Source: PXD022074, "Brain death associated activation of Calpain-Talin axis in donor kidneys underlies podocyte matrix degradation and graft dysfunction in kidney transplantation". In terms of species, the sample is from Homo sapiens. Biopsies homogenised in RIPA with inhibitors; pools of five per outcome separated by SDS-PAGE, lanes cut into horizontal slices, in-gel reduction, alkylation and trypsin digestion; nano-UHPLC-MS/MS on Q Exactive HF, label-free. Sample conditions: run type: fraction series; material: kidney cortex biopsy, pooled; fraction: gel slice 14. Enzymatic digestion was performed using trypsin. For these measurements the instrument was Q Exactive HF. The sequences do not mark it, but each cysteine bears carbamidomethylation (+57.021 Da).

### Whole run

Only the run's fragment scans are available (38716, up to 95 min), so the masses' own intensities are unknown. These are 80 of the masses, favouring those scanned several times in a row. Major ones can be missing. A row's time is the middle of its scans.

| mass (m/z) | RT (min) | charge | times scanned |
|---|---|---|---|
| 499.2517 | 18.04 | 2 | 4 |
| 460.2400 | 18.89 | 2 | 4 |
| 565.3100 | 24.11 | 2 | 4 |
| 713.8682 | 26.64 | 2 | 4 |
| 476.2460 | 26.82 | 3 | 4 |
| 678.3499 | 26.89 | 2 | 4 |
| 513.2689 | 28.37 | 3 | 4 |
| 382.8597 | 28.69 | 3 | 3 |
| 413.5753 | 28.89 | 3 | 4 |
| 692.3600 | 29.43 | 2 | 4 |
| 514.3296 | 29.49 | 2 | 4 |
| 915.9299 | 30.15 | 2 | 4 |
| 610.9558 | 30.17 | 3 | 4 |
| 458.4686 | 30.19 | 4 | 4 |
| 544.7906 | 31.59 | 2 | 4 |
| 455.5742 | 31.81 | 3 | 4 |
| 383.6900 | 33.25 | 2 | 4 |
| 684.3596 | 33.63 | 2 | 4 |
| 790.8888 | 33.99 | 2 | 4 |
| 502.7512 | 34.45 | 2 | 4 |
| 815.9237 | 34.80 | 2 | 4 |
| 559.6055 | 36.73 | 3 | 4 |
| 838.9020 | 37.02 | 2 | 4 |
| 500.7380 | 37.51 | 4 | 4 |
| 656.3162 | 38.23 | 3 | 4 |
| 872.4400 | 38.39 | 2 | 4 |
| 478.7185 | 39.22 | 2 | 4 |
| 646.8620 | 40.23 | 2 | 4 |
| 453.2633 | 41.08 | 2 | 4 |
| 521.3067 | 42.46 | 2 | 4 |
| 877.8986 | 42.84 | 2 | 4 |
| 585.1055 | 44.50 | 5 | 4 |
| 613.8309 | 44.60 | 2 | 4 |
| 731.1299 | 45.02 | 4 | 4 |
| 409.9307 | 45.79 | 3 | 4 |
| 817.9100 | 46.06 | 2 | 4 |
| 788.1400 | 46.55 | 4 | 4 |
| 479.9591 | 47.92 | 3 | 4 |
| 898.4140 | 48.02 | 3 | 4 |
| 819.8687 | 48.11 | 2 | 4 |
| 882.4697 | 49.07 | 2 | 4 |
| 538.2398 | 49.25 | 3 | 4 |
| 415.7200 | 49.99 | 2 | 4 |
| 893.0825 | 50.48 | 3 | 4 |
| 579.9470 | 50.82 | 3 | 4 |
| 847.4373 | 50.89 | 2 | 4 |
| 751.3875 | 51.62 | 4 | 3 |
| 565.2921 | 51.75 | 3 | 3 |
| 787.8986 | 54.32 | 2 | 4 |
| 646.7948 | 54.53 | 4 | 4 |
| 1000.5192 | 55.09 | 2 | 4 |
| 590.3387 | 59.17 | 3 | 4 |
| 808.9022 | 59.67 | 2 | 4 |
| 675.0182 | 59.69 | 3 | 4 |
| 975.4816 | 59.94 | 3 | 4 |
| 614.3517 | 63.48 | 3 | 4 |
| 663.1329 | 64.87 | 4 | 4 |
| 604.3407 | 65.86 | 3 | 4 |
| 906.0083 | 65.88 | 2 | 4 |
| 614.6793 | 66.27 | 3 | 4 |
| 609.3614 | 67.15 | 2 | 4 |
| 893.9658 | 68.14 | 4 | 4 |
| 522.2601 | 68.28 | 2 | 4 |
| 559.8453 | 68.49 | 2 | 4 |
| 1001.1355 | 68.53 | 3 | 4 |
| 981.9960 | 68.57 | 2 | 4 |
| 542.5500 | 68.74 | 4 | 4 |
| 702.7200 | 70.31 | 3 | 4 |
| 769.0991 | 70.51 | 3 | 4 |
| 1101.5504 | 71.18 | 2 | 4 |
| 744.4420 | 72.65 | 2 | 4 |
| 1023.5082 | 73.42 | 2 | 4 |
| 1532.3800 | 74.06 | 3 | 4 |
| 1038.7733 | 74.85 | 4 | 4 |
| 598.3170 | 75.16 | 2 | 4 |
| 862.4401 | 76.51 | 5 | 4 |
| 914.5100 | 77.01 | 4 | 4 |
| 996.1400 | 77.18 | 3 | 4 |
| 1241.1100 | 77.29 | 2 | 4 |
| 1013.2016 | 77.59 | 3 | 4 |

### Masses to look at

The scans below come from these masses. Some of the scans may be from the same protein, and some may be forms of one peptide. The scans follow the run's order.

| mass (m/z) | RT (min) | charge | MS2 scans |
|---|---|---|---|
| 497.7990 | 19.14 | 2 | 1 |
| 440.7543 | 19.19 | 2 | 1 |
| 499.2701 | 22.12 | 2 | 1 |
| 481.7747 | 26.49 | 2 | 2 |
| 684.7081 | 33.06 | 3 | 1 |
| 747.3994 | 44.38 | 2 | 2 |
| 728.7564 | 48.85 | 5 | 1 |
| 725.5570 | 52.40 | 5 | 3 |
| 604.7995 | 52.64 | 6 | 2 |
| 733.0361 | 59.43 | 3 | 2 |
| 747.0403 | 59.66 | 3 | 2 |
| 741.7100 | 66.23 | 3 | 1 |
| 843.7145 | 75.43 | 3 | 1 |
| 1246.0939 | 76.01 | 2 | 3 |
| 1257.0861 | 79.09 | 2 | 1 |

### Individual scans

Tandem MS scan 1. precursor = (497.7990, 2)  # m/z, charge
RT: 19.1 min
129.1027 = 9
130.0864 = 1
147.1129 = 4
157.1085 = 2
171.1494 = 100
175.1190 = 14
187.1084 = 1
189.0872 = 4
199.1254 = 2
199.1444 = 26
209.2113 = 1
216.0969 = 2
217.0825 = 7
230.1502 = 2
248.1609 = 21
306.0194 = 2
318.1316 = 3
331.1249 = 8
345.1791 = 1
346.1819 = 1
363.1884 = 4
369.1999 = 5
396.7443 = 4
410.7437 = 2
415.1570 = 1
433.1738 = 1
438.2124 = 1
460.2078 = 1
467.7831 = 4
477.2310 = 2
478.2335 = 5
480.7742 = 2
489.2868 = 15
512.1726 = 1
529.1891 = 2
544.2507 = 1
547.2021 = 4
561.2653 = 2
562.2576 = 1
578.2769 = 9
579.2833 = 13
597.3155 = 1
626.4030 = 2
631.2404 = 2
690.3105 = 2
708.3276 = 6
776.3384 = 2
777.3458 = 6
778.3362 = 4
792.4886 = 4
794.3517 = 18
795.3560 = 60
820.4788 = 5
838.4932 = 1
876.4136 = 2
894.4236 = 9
Top candidate: RLKVEGHR
Chance of being right: 90%
Could also be: none in contention
Protein: Aminoacylase-1 (ACY1, Q03154)
Assignments:
precursor-NH3++ 489.2868
y1 175.1190
y3 369.1999
b7 820.4788
a7 792.4886
b5 626.4030
y1-H2O 157.1085
b7++ 410.7437
y7 838.4932
y5 597.3155
Probable second peptide in the scan: VVSETNDTK, 2+, precursor 496.75. Ions: y1 147.1129, b2 199.1444, y2 248.1609, y3 363.1884, y4 477.2310, y5 578.2769, y7 794.3517

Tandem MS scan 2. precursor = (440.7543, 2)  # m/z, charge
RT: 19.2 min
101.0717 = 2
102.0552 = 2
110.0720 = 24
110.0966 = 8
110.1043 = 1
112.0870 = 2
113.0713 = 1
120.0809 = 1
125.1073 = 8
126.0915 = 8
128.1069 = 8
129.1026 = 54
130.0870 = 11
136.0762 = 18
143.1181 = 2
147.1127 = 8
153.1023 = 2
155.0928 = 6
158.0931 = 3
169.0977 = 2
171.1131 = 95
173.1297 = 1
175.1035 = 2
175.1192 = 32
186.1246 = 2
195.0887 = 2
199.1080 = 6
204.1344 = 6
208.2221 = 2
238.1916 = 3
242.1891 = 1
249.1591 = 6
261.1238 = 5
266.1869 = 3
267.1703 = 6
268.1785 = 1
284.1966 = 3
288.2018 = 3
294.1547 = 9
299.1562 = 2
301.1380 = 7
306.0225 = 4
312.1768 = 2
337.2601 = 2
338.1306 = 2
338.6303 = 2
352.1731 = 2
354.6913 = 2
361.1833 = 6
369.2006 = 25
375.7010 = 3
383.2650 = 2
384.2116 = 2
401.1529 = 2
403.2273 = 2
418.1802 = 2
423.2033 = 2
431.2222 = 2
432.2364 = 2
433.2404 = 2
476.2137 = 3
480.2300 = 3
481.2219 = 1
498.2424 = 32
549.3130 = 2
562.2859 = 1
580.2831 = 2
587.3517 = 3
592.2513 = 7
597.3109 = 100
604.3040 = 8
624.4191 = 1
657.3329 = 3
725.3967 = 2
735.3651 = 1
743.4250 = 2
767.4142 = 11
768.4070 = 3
Relative to scan 1, this peptide measures about 114.09 Da lighter. The peaks in common include scan 1's y1, y3 and y5.
Top candidate: LK(+42.01)VEGHR
Chance of being right: 75%
Could also be: (+42.01)-LKVEGHR [10%]
Protein: Aminoacylase-1 (ACY1, Q03154)
Assignments, taking the likeliest candidate:
y5 597.3109
y4 498.2424
y1 175.1192
y3 369.2006
imm H 110.0720
y6 767.4142
imm K(ac)-NH3 126.0915
b2-NH3 267.1703
y1-NH3 158.0931
b2-H2O 266.1869
b2 284.1966
y6-NH3++ 375.7010
y4-H2O 480.2300
y6++ 384.2116
y5-NH3 580.2831
b3 383.2650
internal GH 195.0887
imm E 102.0552
y3-NH3 352.1731
precursor-NH3++ 432.2364
y5++ 299.1562
y2 312.1768
imm K(ac) 143.1181
imm R-NH3 112.0870

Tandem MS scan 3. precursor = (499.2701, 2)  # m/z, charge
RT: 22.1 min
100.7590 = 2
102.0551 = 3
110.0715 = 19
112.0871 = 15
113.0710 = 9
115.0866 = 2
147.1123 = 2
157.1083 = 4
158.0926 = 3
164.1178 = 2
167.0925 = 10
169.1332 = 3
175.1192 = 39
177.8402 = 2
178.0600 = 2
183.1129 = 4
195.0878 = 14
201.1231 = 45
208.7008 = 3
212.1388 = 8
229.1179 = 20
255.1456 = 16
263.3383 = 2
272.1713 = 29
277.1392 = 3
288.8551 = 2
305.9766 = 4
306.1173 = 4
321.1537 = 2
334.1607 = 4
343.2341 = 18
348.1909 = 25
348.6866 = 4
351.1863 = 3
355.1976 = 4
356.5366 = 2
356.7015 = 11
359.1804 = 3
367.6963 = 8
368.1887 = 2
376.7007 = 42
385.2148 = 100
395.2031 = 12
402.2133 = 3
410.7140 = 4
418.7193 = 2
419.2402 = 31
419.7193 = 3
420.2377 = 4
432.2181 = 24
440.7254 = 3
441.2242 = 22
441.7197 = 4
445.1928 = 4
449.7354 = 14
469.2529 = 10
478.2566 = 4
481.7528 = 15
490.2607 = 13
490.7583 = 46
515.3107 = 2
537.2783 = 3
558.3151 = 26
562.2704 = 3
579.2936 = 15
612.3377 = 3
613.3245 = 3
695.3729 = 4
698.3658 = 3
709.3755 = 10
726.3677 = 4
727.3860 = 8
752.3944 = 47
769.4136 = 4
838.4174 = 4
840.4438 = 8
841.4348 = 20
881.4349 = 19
Top candidate: VEGHRFPR
Chance of being right: 99%
Could also be: none in contention
Protein: Aminoacylase-1 (ACY1, Q03154)
Assignments:
y6++ 385.2148
y6-NH3 752.3944
precursor-NH3++ 490.7583
a2 201.1231
y6-NH3++ 376.7007
y1 175.1192
y3 419.2402
y2 272.1713
y4-NH3 558.3151
y5-NH3++ 348.1909
y7-NH3++ 441.2242
b2 229.1179
y7-NH3 881.4349
imm H 110.0715
y2-NH3 255.1456
imm R-NH3 112.0871
b5 579.2936
y7++ 449.7354
internal GH 195.0878
precursor-H2O++ 490.2607
y5++ 356.7015
internal GH-CO 167.0925
y5-NH3 695.3729
y6 769.4136
y1-H2O 157.1083
b6 726.3677
imm E 102.0551
b5-NH3 562.2704
y1-NH3 158.0926
y7-H2O++ 440.7254
internal GHR 351.1863
y3-NH3 402.2133

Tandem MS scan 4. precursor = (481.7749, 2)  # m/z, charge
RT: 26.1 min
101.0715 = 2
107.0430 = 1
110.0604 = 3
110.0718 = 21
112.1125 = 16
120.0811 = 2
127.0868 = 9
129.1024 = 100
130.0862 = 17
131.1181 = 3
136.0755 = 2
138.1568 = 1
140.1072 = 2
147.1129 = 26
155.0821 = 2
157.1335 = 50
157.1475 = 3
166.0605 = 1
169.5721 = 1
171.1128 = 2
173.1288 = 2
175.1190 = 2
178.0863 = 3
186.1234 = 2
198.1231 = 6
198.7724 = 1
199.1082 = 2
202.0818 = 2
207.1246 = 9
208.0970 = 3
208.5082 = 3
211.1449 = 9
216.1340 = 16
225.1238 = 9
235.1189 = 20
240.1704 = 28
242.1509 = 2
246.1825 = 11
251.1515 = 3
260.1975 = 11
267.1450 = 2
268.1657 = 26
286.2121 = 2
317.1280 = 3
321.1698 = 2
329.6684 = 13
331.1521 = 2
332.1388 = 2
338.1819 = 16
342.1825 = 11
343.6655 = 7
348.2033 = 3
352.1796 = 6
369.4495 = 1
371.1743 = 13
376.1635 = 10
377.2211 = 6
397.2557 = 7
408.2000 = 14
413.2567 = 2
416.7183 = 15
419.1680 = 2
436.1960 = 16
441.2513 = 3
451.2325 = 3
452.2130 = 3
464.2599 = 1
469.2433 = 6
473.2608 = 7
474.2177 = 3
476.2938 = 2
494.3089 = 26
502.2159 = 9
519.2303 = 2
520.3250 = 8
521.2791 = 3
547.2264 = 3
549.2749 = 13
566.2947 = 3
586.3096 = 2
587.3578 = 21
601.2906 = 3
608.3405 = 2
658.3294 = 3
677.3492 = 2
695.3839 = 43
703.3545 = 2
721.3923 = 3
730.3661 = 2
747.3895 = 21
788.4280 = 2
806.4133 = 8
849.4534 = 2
Top candidate: (+26.02)-LQSNPHLK
Chance of being right: 90%
Could also be: none in contention
Protein: Aminoacylase-1 (ACY1, Q03154)
Assignments:
y1-H2O 129.1024
y6 695.3839
a2 240.1704
y1 147.1129
b2 268.1657
y4 494.3089
imm H 110.0718
y1-NH3 130.0862
a1 112.1125
internal SNPH 436.1960
y2 260.1975
y7-NH3 806.4133
b6-NH3++ 343.6655
y3 397.2557
precursor-NH3++ 473.2608
b6++ 352.1796
b4 469.2433
internal PHL 348.2033
b5 566.2947
b4-NH3 452.2130
b4-H2O 451.2325
b6 703.3545
b1 140.1072
imm Q 101.0715

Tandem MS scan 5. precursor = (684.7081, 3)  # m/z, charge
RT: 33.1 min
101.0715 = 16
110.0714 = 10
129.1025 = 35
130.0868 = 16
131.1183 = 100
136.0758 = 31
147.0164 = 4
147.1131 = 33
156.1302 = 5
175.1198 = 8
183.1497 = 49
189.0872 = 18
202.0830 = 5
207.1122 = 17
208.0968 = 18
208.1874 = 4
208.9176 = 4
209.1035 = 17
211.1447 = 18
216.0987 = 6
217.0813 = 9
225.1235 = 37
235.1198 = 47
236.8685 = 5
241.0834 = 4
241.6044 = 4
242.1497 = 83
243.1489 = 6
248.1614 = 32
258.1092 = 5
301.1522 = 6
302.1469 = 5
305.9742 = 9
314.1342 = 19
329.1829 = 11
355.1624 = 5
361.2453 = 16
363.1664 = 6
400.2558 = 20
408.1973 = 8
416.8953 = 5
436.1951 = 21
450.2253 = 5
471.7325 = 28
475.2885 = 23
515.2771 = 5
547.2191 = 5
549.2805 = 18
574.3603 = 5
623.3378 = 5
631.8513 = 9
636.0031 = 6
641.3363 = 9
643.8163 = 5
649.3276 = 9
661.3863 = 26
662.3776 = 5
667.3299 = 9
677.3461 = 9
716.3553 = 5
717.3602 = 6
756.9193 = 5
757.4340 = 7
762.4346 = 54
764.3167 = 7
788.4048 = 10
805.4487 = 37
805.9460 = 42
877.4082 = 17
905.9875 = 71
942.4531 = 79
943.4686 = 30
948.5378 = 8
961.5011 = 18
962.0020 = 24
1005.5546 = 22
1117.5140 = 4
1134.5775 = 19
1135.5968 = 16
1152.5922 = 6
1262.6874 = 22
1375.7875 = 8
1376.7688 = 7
Top candidate: LQSNPHLKEGSVTSVNLTK
Chance of being right: 99%
Could also be: none in contention
Protein: Aminoacylase-1 (ACY1, Q03154)
Assignments:
b2 242.1497
y17++ 905.9875
y7 762.4346
y15++ isotope 805.9460
b2-NH3 225.1235
y15++ 805.4487
y1-H2O 129.1025
y1 147.1131
y2 248.1614
y6 661.3863
y18-NH3++ isotope 962.0020
y4 475.2885
y12 1262.6874
y10 1005.5546
internal SNPH 436.1951
y18-NH3++ 961.5011
y3 361.2453
imm Q 101.0715
y1-NH3 130.0868
b3 329.1829
imm H 110.0714
y12++ 631.8513
b6 677.3461
y13 1375.7875
y9 948.5378
internal SVN 301.1522
b9-H2O++ 515.2771
y14++ 756.9193
y5 574.3603
y12-NH3++ 623.3378

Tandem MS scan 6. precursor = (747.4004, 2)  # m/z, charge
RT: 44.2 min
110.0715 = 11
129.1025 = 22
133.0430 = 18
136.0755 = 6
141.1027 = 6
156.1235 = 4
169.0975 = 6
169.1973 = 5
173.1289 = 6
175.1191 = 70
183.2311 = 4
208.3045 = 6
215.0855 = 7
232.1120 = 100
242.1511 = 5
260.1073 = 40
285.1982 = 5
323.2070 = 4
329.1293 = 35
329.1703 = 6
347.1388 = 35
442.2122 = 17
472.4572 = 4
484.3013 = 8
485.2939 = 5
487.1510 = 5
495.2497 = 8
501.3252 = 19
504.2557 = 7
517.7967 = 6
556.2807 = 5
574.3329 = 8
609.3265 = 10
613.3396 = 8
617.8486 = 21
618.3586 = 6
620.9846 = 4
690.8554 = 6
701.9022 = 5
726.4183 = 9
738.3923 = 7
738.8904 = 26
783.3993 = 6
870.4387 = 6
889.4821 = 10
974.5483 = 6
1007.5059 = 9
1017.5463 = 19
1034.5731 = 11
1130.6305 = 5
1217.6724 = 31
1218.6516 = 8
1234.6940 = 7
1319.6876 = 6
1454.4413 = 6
Top candidate: CVSIQYLEAVRR
Chance of being right: 90%
Could also be: none in contention
Protein: Aminoacylase-1 (ACY1, Q03154)
Assignments:
a2 232.1120
y1 175.1191
b2 260.1073
b3 347.1388
b3-H2O 329.1293
y10-NH3 1217.6724
precursor-NH3++ 738.8904
y10++ 617.8486
y4 501.3252
y8-NH3 1017.5463
a1 133.0430
b4-H2O 442.2122
y8 1034.5731
y7-NH3 889.4821
y6-NH3 726.4183
y9++ 574.3329
y5-NH3 613.3396
y4-NH3 484.3013
y10 1234.6940
precursor-H2O++ 738.3923
y8++ 517.7967
b11 1319.6876
imm Y 136.0755
internal IQ 242.1511
y9-NH3 1130.6305

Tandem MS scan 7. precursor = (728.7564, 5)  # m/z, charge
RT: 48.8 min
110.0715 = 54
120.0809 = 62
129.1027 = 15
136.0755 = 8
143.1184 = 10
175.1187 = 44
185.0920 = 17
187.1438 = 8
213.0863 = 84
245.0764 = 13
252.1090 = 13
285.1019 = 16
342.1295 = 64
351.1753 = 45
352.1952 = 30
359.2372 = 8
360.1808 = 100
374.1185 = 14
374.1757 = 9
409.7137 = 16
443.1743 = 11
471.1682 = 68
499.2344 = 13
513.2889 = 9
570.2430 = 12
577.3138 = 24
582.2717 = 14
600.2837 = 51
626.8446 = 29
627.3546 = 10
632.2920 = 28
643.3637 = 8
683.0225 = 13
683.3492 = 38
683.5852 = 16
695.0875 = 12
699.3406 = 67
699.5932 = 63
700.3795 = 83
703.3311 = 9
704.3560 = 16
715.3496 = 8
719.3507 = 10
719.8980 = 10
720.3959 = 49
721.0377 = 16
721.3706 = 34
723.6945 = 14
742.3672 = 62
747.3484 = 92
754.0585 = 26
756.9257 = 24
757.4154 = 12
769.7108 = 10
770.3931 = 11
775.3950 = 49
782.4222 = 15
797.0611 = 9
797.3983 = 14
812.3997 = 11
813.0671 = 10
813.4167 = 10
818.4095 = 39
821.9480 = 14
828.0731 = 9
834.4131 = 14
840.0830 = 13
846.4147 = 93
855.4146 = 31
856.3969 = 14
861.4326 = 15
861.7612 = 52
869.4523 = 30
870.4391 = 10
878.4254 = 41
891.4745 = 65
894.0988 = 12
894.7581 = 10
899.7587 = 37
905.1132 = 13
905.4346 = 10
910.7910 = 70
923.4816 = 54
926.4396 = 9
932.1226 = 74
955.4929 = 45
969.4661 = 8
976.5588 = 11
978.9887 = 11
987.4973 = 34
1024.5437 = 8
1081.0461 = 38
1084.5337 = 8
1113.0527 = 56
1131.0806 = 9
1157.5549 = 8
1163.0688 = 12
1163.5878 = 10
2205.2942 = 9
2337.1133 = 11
Top candidate: TIHM(+15.99)TFVPDEEVGGHQGM(+15.99)ELFVQRPEFHALR
Chance of being right: 99%
Could also be: none in contention
Protein: Aminoacylase-1 (ACY1, Q03154)
Assignments:
b7 846.4147
b6 747.3484
internal PD 213.0863
y11++ 700.3795
y24+++ 932.1226
internal PDEE 471.1682
y15-CH4SO++ 891.4745
internal PDE 342.1295
imm F 120.0809
y19+++ 742.3672
y19++ 1113.0527
y15++ 923.4816
imm H 110.0715
b5 600.2837
y20+++ 775.3950
internal VGGH 351.1753
y1 175.1187
y21+++ 818.4095
b6-CH4SO 683.3492
y19-CH4SO++ 1081.0461
y23+++ 899.7587
y16++ 987.4973
y7 869.4523
b3 352.1952
y10++ 626.8446
y12++ 756.9257
y9++ 577.3138
internal PD-CO 185.0920
internal HM(+15.99) 285.1019
y17+++ 704.3560
b7-CH4SO 782.4222
y22+++ 861.4326
b5-H2O 582.2717
internal DEE 374.1185
b4 499.2344
internal DE 245.0764
internal GGH 252.1090
internal PDEEV 570.2430
y16-NH3++ 978.9887
a6 719.3507
b6++ 374.1757
y8++ 513.2889
y18++ 1084.5337
y5 643.3637
a2 187.1438
y3 359.2372

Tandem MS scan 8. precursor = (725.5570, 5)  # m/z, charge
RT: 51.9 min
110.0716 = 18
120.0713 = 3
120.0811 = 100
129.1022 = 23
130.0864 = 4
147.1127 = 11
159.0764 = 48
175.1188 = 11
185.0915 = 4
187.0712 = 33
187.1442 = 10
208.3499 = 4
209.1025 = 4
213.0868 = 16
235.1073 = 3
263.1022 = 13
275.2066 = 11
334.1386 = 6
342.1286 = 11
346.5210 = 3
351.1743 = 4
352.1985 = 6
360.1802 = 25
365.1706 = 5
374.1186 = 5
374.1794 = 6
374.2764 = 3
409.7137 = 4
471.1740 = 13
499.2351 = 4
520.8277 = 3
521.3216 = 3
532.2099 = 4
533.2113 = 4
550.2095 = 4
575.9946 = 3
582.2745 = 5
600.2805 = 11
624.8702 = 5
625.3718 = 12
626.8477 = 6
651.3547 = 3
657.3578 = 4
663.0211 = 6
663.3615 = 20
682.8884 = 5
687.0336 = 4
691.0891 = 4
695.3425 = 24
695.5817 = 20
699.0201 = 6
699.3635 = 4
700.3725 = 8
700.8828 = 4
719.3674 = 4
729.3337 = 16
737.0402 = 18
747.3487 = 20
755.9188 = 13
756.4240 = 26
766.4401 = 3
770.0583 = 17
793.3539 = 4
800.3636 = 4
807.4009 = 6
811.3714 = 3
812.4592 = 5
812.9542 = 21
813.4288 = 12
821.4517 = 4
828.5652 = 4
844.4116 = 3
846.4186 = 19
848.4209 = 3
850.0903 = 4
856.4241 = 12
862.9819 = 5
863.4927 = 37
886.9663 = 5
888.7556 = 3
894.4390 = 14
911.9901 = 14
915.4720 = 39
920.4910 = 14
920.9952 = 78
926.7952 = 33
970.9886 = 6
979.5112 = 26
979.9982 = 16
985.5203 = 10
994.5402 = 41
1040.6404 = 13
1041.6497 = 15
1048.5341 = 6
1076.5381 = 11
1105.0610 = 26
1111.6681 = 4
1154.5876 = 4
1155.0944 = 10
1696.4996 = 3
Against scan 7, this peptide measures about 16.00 Da lighter. The peaks in common include scan 7's b4, b5, b6, b6++, b7, y1, y10++ and y11++. Moved by the same mass, divided by the ion's charge: that scan's y15++ to 915.4720, y16++ to 979.5112, y17+++ to 699.0201, y18++ to 1076.5381, y19++ to 1105.0610.
Top candidate: TIHM(+15.99)TFVPDEEVGGHQGMELFVQRPEFHALR
Chance of being right: 99%
Could also be: none in contention
Protein: Aminoacylase-1 (ACY1, Q03154)
Assignments:
imm F 120.0811
y15++ 915.4720
y24+++ 926.7952
y16++ 979.5112
y19++ 1105.0610
b6 747.3487
b7 846.4186
imm H 110.0716
y19+++ 737.0402
y20+++ 770.0583
b6-H2O 729.3337
y23+++ 894.4390
internal PDEE 471.1740
internal PDE 342.1286
y1 175.1188
b5 600.2805
y18++ 1076.5381
y20++ isotope 1155.0944
a2 187.1442
y11++ 700.3725
b3 352.1985
b6++ 374.1794
y10++ 626.8477
y16-NH3++ 970.9886
y17+++ 699.0201
b5-H2O 582.2745
b6-H2O++ 365.1706
y14++ 886.9663
internal DEE 374.1186
internal VGGH 351.1743
y13++ 821.4517
y20++ 1154.5876
b4 499.2351

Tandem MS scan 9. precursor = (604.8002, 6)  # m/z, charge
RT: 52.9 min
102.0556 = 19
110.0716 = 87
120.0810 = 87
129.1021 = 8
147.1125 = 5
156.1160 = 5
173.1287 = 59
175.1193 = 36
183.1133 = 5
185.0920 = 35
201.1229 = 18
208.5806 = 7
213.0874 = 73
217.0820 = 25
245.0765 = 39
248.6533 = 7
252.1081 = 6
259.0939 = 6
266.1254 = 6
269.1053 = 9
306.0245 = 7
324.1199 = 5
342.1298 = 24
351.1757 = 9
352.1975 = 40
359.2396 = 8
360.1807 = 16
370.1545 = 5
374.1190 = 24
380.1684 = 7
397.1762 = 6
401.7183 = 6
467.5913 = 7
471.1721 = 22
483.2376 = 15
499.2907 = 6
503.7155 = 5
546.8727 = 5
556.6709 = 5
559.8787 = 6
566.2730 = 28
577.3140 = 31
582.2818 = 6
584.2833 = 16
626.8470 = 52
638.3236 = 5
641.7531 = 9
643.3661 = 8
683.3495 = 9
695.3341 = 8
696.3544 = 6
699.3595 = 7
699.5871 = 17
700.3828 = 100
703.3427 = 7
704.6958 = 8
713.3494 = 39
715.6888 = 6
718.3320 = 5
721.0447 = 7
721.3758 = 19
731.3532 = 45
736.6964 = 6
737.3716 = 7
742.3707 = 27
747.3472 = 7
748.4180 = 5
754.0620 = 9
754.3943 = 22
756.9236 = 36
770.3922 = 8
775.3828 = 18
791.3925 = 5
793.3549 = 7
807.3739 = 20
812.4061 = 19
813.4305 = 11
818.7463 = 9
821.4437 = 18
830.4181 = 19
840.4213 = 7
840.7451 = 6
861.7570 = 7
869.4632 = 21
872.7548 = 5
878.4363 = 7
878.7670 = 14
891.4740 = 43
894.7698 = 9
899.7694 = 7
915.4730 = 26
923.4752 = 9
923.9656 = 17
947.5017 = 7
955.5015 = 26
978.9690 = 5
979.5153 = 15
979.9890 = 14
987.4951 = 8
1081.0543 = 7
The same neutral mass as scan 8, at another charge. A modification may sit on another residue here, which would move the fragments between the two sites. The peaks in common include scan 8's b3, y1, y10++, y11++ and y13++.
Top candidate: TIHMTFVPDEEVGGHQGM(+15.99)ELFVQRPEFHALR
Chance of being right: 99%
Could also be: none in contention
Protein: Aminoacylase-1 (ACY1, Q03154)
Assignments:
y11++ 700.3828
imm F 120.0810
imm H 110.0716
internal PD 213.0874
y10++ 626.8470
b6 731.3532
y15-CH4SO++ 891.4740
b3 352.1975
internal DE 245.0765
b6-H2O 713.3494
y12++ 756.9236
y1 175.1193
internal PD-CO 185.0920
y9++ 577.3140
b5-H2O 566.2730
y19+++ 742.3707
y16-CH4SO++ 955.5015
internal DE-CO 217.0820
internal DEE 374.1190
internal PDE 342.1298
internal PDEE 471.1721
y6-H2O 754.3943
y7 869.4632
imm E 102.0556
b7 830.4181
b7-H2O 812.4061
y13++ 821.4437
b5 584.2833
b4 483.2376
y15++ 923.4752
internal HM 269.1053
internal VGGH 351.1757
y3 359.2396
y5 643.3661
y16++ 987.4951
internal GGHQ 380.1684
y4++ 248.6533
y23+++ 899.7694
internal GGH 252.1081
internal EE 259.0939
internal HQ 266.1254
y12-NH3++ 748.4180
internal HMT 370.1545
internal PDE-H2O 324.1199

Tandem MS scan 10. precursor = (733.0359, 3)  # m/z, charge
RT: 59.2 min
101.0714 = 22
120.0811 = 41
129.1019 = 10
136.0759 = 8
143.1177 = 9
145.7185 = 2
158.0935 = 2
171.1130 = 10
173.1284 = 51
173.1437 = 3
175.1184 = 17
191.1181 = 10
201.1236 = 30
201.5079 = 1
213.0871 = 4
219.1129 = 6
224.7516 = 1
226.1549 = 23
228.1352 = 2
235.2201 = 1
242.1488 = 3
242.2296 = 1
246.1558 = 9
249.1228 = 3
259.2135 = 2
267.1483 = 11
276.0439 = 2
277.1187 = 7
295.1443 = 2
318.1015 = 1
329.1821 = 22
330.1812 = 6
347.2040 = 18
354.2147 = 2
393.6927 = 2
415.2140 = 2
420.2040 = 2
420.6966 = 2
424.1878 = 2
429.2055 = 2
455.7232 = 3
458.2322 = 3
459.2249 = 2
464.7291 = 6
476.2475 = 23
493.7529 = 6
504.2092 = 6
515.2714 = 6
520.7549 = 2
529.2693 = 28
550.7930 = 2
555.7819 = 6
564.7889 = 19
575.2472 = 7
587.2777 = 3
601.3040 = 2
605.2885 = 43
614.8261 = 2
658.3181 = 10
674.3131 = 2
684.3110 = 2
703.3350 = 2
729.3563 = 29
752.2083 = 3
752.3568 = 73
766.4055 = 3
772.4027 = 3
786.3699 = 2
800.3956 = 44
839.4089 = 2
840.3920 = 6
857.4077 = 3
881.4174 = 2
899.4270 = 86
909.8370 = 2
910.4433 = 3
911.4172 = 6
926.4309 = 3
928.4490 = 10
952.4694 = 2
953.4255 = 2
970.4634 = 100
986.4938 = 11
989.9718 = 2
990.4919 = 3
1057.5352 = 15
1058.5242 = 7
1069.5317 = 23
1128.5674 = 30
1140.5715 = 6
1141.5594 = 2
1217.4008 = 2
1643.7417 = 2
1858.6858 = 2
Top candidate: TVQPKPDYGAAVAFFEETAR
Chance of being right: 99%
Could also be: none in contention
Protein: Aminoacylase-1 (ACY1, Q03154)
Assignments:
y8 970.4634
y7 899.4270
y6 752.3568
a2 173.1284
y5 605.2885
imm F 120.0811
b11 1128.5674
b2 201.1236
b10++ 529.2693
y9 1069.5317
internal PK 226.1549
y4 476.2475
b3 329.1821
imm Q 101.0714
b11++ 564.7889
y3 347.2040
y1 175.1184
b10 1057.5352
internal FF-CO 267.1483
b9 986.4938
internal AF-CO 191.1181
internal PKPDYG 658.3181
internal AV 171.1130
internal AV-CO 143.1177
y2 246.1558
imm Y 136.0759
internal PDYGAA 575.2472
internal FE 277.1187
y10 1140.5715
b11-H2O++ 555.7819
b9++ 493.7529
internal PDYGA 504.2092
y3-NH3 330.1812
internal AF 219.1129
internal PD 213.0871
y5-H2O 587.2777
internal FE-CO 249.1228
internal AAV 242.1488
y4-H2O 458.2322
b7 766.4055
internal VQ 228.1352
y1-NH3 158.0935
b10-NH3++ 520.7549
y7-H2O 881.4174
y4-NH3 459.2249
internal FF 295.1443
internal FFE 424.1878
internal QPK 354.2147

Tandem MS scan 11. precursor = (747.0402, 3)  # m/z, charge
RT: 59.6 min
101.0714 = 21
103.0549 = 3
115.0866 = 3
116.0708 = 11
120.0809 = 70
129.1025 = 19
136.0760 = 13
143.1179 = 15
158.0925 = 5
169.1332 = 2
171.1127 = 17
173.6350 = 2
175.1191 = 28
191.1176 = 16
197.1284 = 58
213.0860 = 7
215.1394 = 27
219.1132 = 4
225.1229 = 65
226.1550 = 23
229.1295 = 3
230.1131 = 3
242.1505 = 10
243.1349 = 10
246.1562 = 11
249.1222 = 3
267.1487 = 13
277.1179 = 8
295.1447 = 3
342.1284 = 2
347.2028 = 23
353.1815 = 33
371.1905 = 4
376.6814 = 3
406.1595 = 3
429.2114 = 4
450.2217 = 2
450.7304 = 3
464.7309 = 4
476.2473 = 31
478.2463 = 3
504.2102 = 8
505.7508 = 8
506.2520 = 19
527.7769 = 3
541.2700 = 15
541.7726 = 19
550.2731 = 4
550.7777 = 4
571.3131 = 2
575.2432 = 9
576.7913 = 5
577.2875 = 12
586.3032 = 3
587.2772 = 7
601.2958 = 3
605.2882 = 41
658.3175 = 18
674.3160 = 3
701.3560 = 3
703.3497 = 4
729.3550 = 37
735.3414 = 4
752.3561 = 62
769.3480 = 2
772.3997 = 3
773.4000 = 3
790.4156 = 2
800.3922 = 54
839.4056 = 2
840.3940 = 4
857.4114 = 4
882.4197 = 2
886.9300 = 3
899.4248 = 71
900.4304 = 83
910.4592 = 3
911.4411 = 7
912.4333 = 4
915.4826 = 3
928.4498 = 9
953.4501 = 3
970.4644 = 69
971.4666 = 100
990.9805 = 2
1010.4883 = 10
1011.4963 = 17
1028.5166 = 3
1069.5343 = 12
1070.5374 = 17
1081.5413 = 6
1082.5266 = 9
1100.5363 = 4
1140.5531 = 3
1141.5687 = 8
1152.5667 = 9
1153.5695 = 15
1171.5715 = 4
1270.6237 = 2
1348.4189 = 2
Against scan 10, the neutral mass is about 42.01 Da heavier. Recurring here: scan 10's y3, y4, y5, y6, y7, y8, y9 and y10. Moved by the same mass, divided by the ion's charge: that scan's b2 to 243.1349, b3 to 371.1905, b9 to 1028.5166, b10++ to 550.2731.
Top candidate: (+42.01)-TVQPKPDYGAAVAFFEETAR
Chance of being right: 90%
Could also be: none in contention
Protein: Aminoacylase-1 (ACY1, Q03154)
Assignments:
b8 971.4666
y7 899.4248
imm F 120.0809
y8 970.4644
b2-H2O 225.1229
y6 752.3561
y5 605.2882
b3-H2O 353.1815
y4 476.2473
y1 175.1191
a2 215.1394
y3 347.2028
internal PK 226.1550
imm Q 101.0714
b10-H2O++ isotope 541.7726
b9-NH3++ 506.2520
internal PKPDYG 658.3175
internal AV 171.1127
b9-NH3 1011.4963
internal AF-CO 191.1176
internal AV-CO 143.1179
b11-NH3 1153.5695
b10-H2O++ 541.2700
imm Y 136.0760
internal FF-CO 267.1487
y9 1069.5343
b11-NH3++ 577.2875
y2 246.1562
a1 116.0708
b9-H2O 1010.4883
b2 243.1349
internal AAV 242.1505
b10-NH3 1082.5266
internal PDYGAA 575.2432
b11-H2O 1152.5667
internal PDYGA 504.2102
b9-H2O++ 505.7508
internal FE 277.1179
internal PD 213.0860
y5-H2O 587.2772
b10-H2O 1081.5413
y1-NH3 158.0925
b11-H2O++ 576.7913
b10++ isotope 550.7777
b3 371.1905
internal AF 219.1132
y6-NH3 735.3414
b10++ 550.2731
y8-NH3 953.4501
internal FF 295.1447
y6++ 376.6814
y10 1140.5531
internal FEE 406.1595
internal FE-CO 249.1222
b9 1028.5166
y2-NH3 229.1295
y4-NH3++ 230.1131
internal PKPDY 601.2958
y7++ 450.2217
b16++ 882.4197
b7-H2O 790.4156

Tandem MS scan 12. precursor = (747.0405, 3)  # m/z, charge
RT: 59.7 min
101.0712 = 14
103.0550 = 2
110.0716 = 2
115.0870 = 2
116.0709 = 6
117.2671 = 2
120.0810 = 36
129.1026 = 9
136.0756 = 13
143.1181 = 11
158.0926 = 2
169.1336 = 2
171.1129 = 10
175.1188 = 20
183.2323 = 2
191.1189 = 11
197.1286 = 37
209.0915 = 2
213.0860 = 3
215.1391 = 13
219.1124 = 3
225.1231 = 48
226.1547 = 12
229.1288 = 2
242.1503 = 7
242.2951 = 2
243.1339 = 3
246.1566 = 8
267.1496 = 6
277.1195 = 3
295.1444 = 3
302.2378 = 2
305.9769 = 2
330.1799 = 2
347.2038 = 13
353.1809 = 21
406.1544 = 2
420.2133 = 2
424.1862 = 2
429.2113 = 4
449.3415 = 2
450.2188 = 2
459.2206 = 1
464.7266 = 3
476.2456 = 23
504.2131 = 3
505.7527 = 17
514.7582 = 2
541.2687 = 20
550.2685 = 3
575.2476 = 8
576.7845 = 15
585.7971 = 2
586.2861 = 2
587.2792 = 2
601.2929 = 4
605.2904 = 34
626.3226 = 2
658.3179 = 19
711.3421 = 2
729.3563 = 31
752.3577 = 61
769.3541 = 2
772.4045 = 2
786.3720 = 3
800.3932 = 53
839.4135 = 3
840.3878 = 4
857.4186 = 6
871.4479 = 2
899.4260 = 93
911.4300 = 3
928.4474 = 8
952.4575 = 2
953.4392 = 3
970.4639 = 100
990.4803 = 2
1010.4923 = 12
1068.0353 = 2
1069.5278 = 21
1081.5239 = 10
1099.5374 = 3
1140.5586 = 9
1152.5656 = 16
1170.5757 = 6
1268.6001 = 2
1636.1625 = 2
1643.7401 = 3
The same precursor as scan 11 and at about the same time. Recurring here: that scan's y4, y5, y6, y7, y7++, y8, y9 and y10.
Top candidate: (+42.01)-TVQPKPDYGAAVAFFEETAR
Chance of being right: 90%
Could also be: none in contention
Protein: Aminoacylase-1 (ACY1, Q03154)
Assignments:
y8 970.4639
y7 899.4260
y6 752.3577
b2-H2O 225.1231
imm F 120.0810
y5 605.2904
y4 476.2456
b3-H2O 353.1809
y9 1069.5278
y1 175.1188
b10-H2O++ 541.2687
internal PKPDYG 658.3179
b9-H2O++ 505.7527
b11-H2O 1152.5656
b11-H2O++ 576.7845
imm Q 101.0712
a2 215.1391
imm Y 136.0756
y3 347.2038
internal PK 226.1547
b9-H2O 1010.4923
internal AV-CO 143.1181
internal AF-CO 191.1189
b10-H2O 1081.5239
internal AV 171.1129
y10 1140.5586
internal PDYGAA 575.2476
y2 246.1566
internal AAV 242.1503
internal FF-CO 267.1496
b11 1170.5757
a1 116.0709
internal FE 277.1195
b10++ 550.2685
internal FF 295.1444
internal PD 213.0860
b10 1099.5374
b2 243.1339
internal AF 219.1124
y8-NH3 953.4392
internal FFE 424.1862
y7++ 450.2188
y1-NH3 158.0926
y18-NH3++ 990.4803
y5-H2O 587.2792
y3-NH3 330.1799
y8-H2O 952.4575
b12-H2O++ 626.3226
b11++ 585.7971
b9++ 514.7582
y2-NH3 229.1288
y4-NH3 459.2206

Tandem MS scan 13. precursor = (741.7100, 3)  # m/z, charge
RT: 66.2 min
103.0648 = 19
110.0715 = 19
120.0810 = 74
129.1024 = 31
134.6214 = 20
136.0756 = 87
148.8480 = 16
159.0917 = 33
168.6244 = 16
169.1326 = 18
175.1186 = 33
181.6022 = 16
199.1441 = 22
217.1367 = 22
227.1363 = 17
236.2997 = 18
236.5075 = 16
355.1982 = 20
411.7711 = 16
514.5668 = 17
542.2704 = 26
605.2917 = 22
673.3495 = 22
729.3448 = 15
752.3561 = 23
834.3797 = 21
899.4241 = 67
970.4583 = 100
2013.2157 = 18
Top candidate: (+26.02)-TVQPKPDYGAAVAFFEETAR
Chance of being right: 40%
Could also be: none in contention
Protein: Aminoacylase-1 (ACY1, Q03154), if the peptide is right
Assignments:
y8 970.4583
imm Y 136.0756
imm F 120.0810
y7 899.4241
y1 175.1186
b10++ 542.2704
y6 752.3561
a2 199.1441
y5 605.2917
b3 355.1982
b2 227.1363

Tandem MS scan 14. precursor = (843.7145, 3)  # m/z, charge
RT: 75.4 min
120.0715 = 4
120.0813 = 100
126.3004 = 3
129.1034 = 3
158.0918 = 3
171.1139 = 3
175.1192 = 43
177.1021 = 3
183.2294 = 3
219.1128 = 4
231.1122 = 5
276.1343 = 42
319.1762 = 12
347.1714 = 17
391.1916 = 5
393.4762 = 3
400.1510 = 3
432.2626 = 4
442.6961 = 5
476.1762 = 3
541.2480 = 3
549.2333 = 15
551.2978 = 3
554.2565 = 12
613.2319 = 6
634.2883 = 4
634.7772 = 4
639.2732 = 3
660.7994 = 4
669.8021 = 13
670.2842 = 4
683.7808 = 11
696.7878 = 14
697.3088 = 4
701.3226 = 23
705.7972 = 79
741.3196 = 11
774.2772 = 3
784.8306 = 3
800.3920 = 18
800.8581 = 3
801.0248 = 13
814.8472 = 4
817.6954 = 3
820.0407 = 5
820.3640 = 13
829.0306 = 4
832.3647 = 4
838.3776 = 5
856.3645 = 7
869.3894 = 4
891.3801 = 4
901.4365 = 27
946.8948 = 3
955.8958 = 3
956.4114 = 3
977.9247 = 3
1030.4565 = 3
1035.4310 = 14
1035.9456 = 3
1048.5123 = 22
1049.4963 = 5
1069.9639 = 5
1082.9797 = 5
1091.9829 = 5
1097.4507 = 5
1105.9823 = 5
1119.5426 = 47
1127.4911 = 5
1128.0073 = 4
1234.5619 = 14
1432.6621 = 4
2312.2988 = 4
Top candidate: AGFALDEGIANPTDAFTVFYSER + a calcium ion in place of two protons (+37.947 Da) (site open)
Chance of being right: 90%
Could also be: none in contention
Protein: Aminoacylase-1 (ACY1, Q03154)
Assignments:
imm F 120.0813
y9 1119.5426
y1 175.1192
b3 276.1343
y7 901.4365
y5 701.3226
y8 1048.5123
y6 800.3920
b4 347.1714
y10 1234.5619
y18++ 1035.4310
y21+++ 801.0248
a4 319.1762
y4 554.2565
y19-H2O++ 1082.9797
y20++ 1127.4911
y3 391.1916
y19++ 1091.9829
b11 1097.4507
y12 1432.6621
internal FA 219.1128
y14-NH3++ 800.8581
y17++ 977.9247
internal GI 171.1139
y1-NH3 158.0918

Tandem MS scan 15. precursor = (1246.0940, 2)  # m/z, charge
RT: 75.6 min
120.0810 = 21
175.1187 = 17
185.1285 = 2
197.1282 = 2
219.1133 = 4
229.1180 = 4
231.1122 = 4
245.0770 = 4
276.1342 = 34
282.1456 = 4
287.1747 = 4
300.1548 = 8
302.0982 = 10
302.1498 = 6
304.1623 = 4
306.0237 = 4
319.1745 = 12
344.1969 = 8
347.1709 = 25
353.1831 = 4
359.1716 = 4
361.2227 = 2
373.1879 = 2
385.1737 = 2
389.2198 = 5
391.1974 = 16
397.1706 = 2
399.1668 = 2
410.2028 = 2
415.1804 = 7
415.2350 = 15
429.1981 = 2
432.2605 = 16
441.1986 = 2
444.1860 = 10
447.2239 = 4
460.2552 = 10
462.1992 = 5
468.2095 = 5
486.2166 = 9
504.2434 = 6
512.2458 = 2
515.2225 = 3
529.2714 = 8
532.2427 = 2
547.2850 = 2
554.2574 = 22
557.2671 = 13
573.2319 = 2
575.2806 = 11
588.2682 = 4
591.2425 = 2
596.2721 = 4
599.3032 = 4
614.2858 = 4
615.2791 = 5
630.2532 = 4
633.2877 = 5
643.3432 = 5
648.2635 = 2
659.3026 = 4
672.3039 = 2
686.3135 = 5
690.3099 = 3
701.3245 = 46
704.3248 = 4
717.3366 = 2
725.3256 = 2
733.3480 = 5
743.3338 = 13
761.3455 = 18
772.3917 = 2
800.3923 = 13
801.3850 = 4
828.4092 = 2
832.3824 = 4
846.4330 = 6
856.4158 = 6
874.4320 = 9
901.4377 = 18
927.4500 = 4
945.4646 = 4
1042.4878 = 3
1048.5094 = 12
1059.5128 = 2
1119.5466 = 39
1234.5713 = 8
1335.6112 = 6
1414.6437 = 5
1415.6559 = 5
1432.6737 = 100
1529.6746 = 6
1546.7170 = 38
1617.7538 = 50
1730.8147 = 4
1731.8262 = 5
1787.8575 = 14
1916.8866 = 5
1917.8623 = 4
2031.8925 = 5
Against scan 14, the neutral mass is about 37.95 Da lighter. Shared peaks include scan 14's y4, y5, y6, y7, y8, y9, y10 and y12. Moved by the same mass: scan 14's b11 to 1059.5128.
Top candidate: AGFALDEGIANPTDAFTVFYSER
Chance of being right: 99%
Could also be: none in contention
Protein: Aminoacylase-1 (ACY1, Q03154)
Assignments:
y12 1432.6737
y14 1617.7538
y5 701.3245
y9 1119.5466
y13 1546.7170
b3 276.1342
b4 347.1709
y4 554.2574
imm F 120.0810
b8 761.3455
y7 901.4377
y1 175.1187
a5 432.2605
y3 391.1974
y16 1787.8575
b6-H2O 557.2671
y6 800.3923
b8-H2O 743.3338
y8 1048.5094
a4 319.1745
b6 575.2806
internal DEG 302.0982
b5 460.2552
b9 874.4320
y10 1234.5713
internal ALD 300.1548
internal LDEG 415.1804
a9 846.4330
y11 1335.6112
b9-H2O 856.4158
a8 733.3480
y12-NH3 1415.6559
b7-H2O 686.3135
internal GFAL 389.2198
y17 1916.8866
internal PTDAFT 633.2877
internal FALD 447.2239
b10 945.4646
internal FA 219.1133
b7 704.3248
internal LD 229.1180
b10-H2O 927.4500
internal DE 245.0770
y11-H2O++ 659.3026
y2 304.1623
b11-NH3 1042.4878
internal ALDE 429.1981
internal AL 185.1285
a6 547.2850
internal PTDA 385.1737
b11 1059.5128
internal PTDAF 532.2427

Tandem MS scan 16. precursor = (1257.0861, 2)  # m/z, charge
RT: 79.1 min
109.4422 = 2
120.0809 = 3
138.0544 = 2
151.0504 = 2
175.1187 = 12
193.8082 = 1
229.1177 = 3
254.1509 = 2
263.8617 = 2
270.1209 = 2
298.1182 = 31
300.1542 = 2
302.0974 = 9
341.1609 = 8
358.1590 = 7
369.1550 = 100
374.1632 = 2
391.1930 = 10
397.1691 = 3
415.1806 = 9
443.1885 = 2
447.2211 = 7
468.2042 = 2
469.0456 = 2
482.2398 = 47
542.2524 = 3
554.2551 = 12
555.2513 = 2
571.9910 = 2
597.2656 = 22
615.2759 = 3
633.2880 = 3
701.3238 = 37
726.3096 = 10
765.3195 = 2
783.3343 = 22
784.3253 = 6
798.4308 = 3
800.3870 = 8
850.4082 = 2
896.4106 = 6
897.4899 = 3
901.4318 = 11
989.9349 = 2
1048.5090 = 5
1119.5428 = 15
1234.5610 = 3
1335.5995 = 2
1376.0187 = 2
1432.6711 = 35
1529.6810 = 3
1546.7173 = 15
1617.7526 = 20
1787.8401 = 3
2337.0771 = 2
Top candidate: no confident match

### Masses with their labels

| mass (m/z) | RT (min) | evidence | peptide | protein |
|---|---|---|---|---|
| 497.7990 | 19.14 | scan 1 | RLKVEGHR | ACY1 |
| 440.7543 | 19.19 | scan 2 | LK(+42.01)VEGHR (site uncertain) | ACY1 |
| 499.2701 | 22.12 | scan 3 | VEGHRFPR | ACY1 |
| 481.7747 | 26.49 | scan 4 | (+26.02)-LQSNPHLK | ACY1 |
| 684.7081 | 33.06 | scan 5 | LQSNPHLKEGSVTSVNLTK | ACY1 |
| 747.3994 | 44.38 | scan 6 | CVSIQYLEAVRR | ACY1 |
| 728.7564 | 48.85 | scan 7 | TIHM(+15.99)TFVPDEEVGGHQGM(+15.99)ELFVQRPEFHALR | ACY1 |
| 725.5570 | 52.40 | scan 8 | TIHM(+15.99)TFVPDEEVGGHQGMELFVQRPEFHALR | ACY1 |
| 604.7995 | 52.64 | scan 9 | TIHMTFVPDEEVGGHQGM(+15.99)ELFVQRPEFHALR | ACY1 |
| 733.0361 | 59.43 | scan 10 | TVQPKPDYGAAVAFFEETAR | ACY1 |
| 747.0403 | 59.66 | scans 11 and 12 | (+42.01)-TVQPKPDYGAAVAFFEETAR | ACY1 |
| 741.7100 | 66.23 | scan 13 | (+26.02)-TVQPKPDYGAAVAFFEETAR (only a guess) | ACY1, if the peptide is right |
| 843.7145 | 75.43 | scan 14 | AGFALDEGIANPTDAFTVFYSER, carrying a calcium ion in place of two protons (+37.947 Da) at an undetermined site | ACY1 |
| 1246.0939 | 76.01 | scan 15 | AGFALDEGIANPTDAFTVFYSER | ACY1 |
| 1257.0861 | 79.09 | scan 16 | unassigned | - |

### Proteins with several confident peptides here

- Scans 1, 2, 3, 4, 5, 6, 7, 8, 9, 10, 11, 12, 14 and 15: 9 peptides of Aminoacylase-1 (ACY1, Q03154). These scans cover residues 24-43, 116-191 and 237-255 of its 408 residues. Scan 13 may belong here too.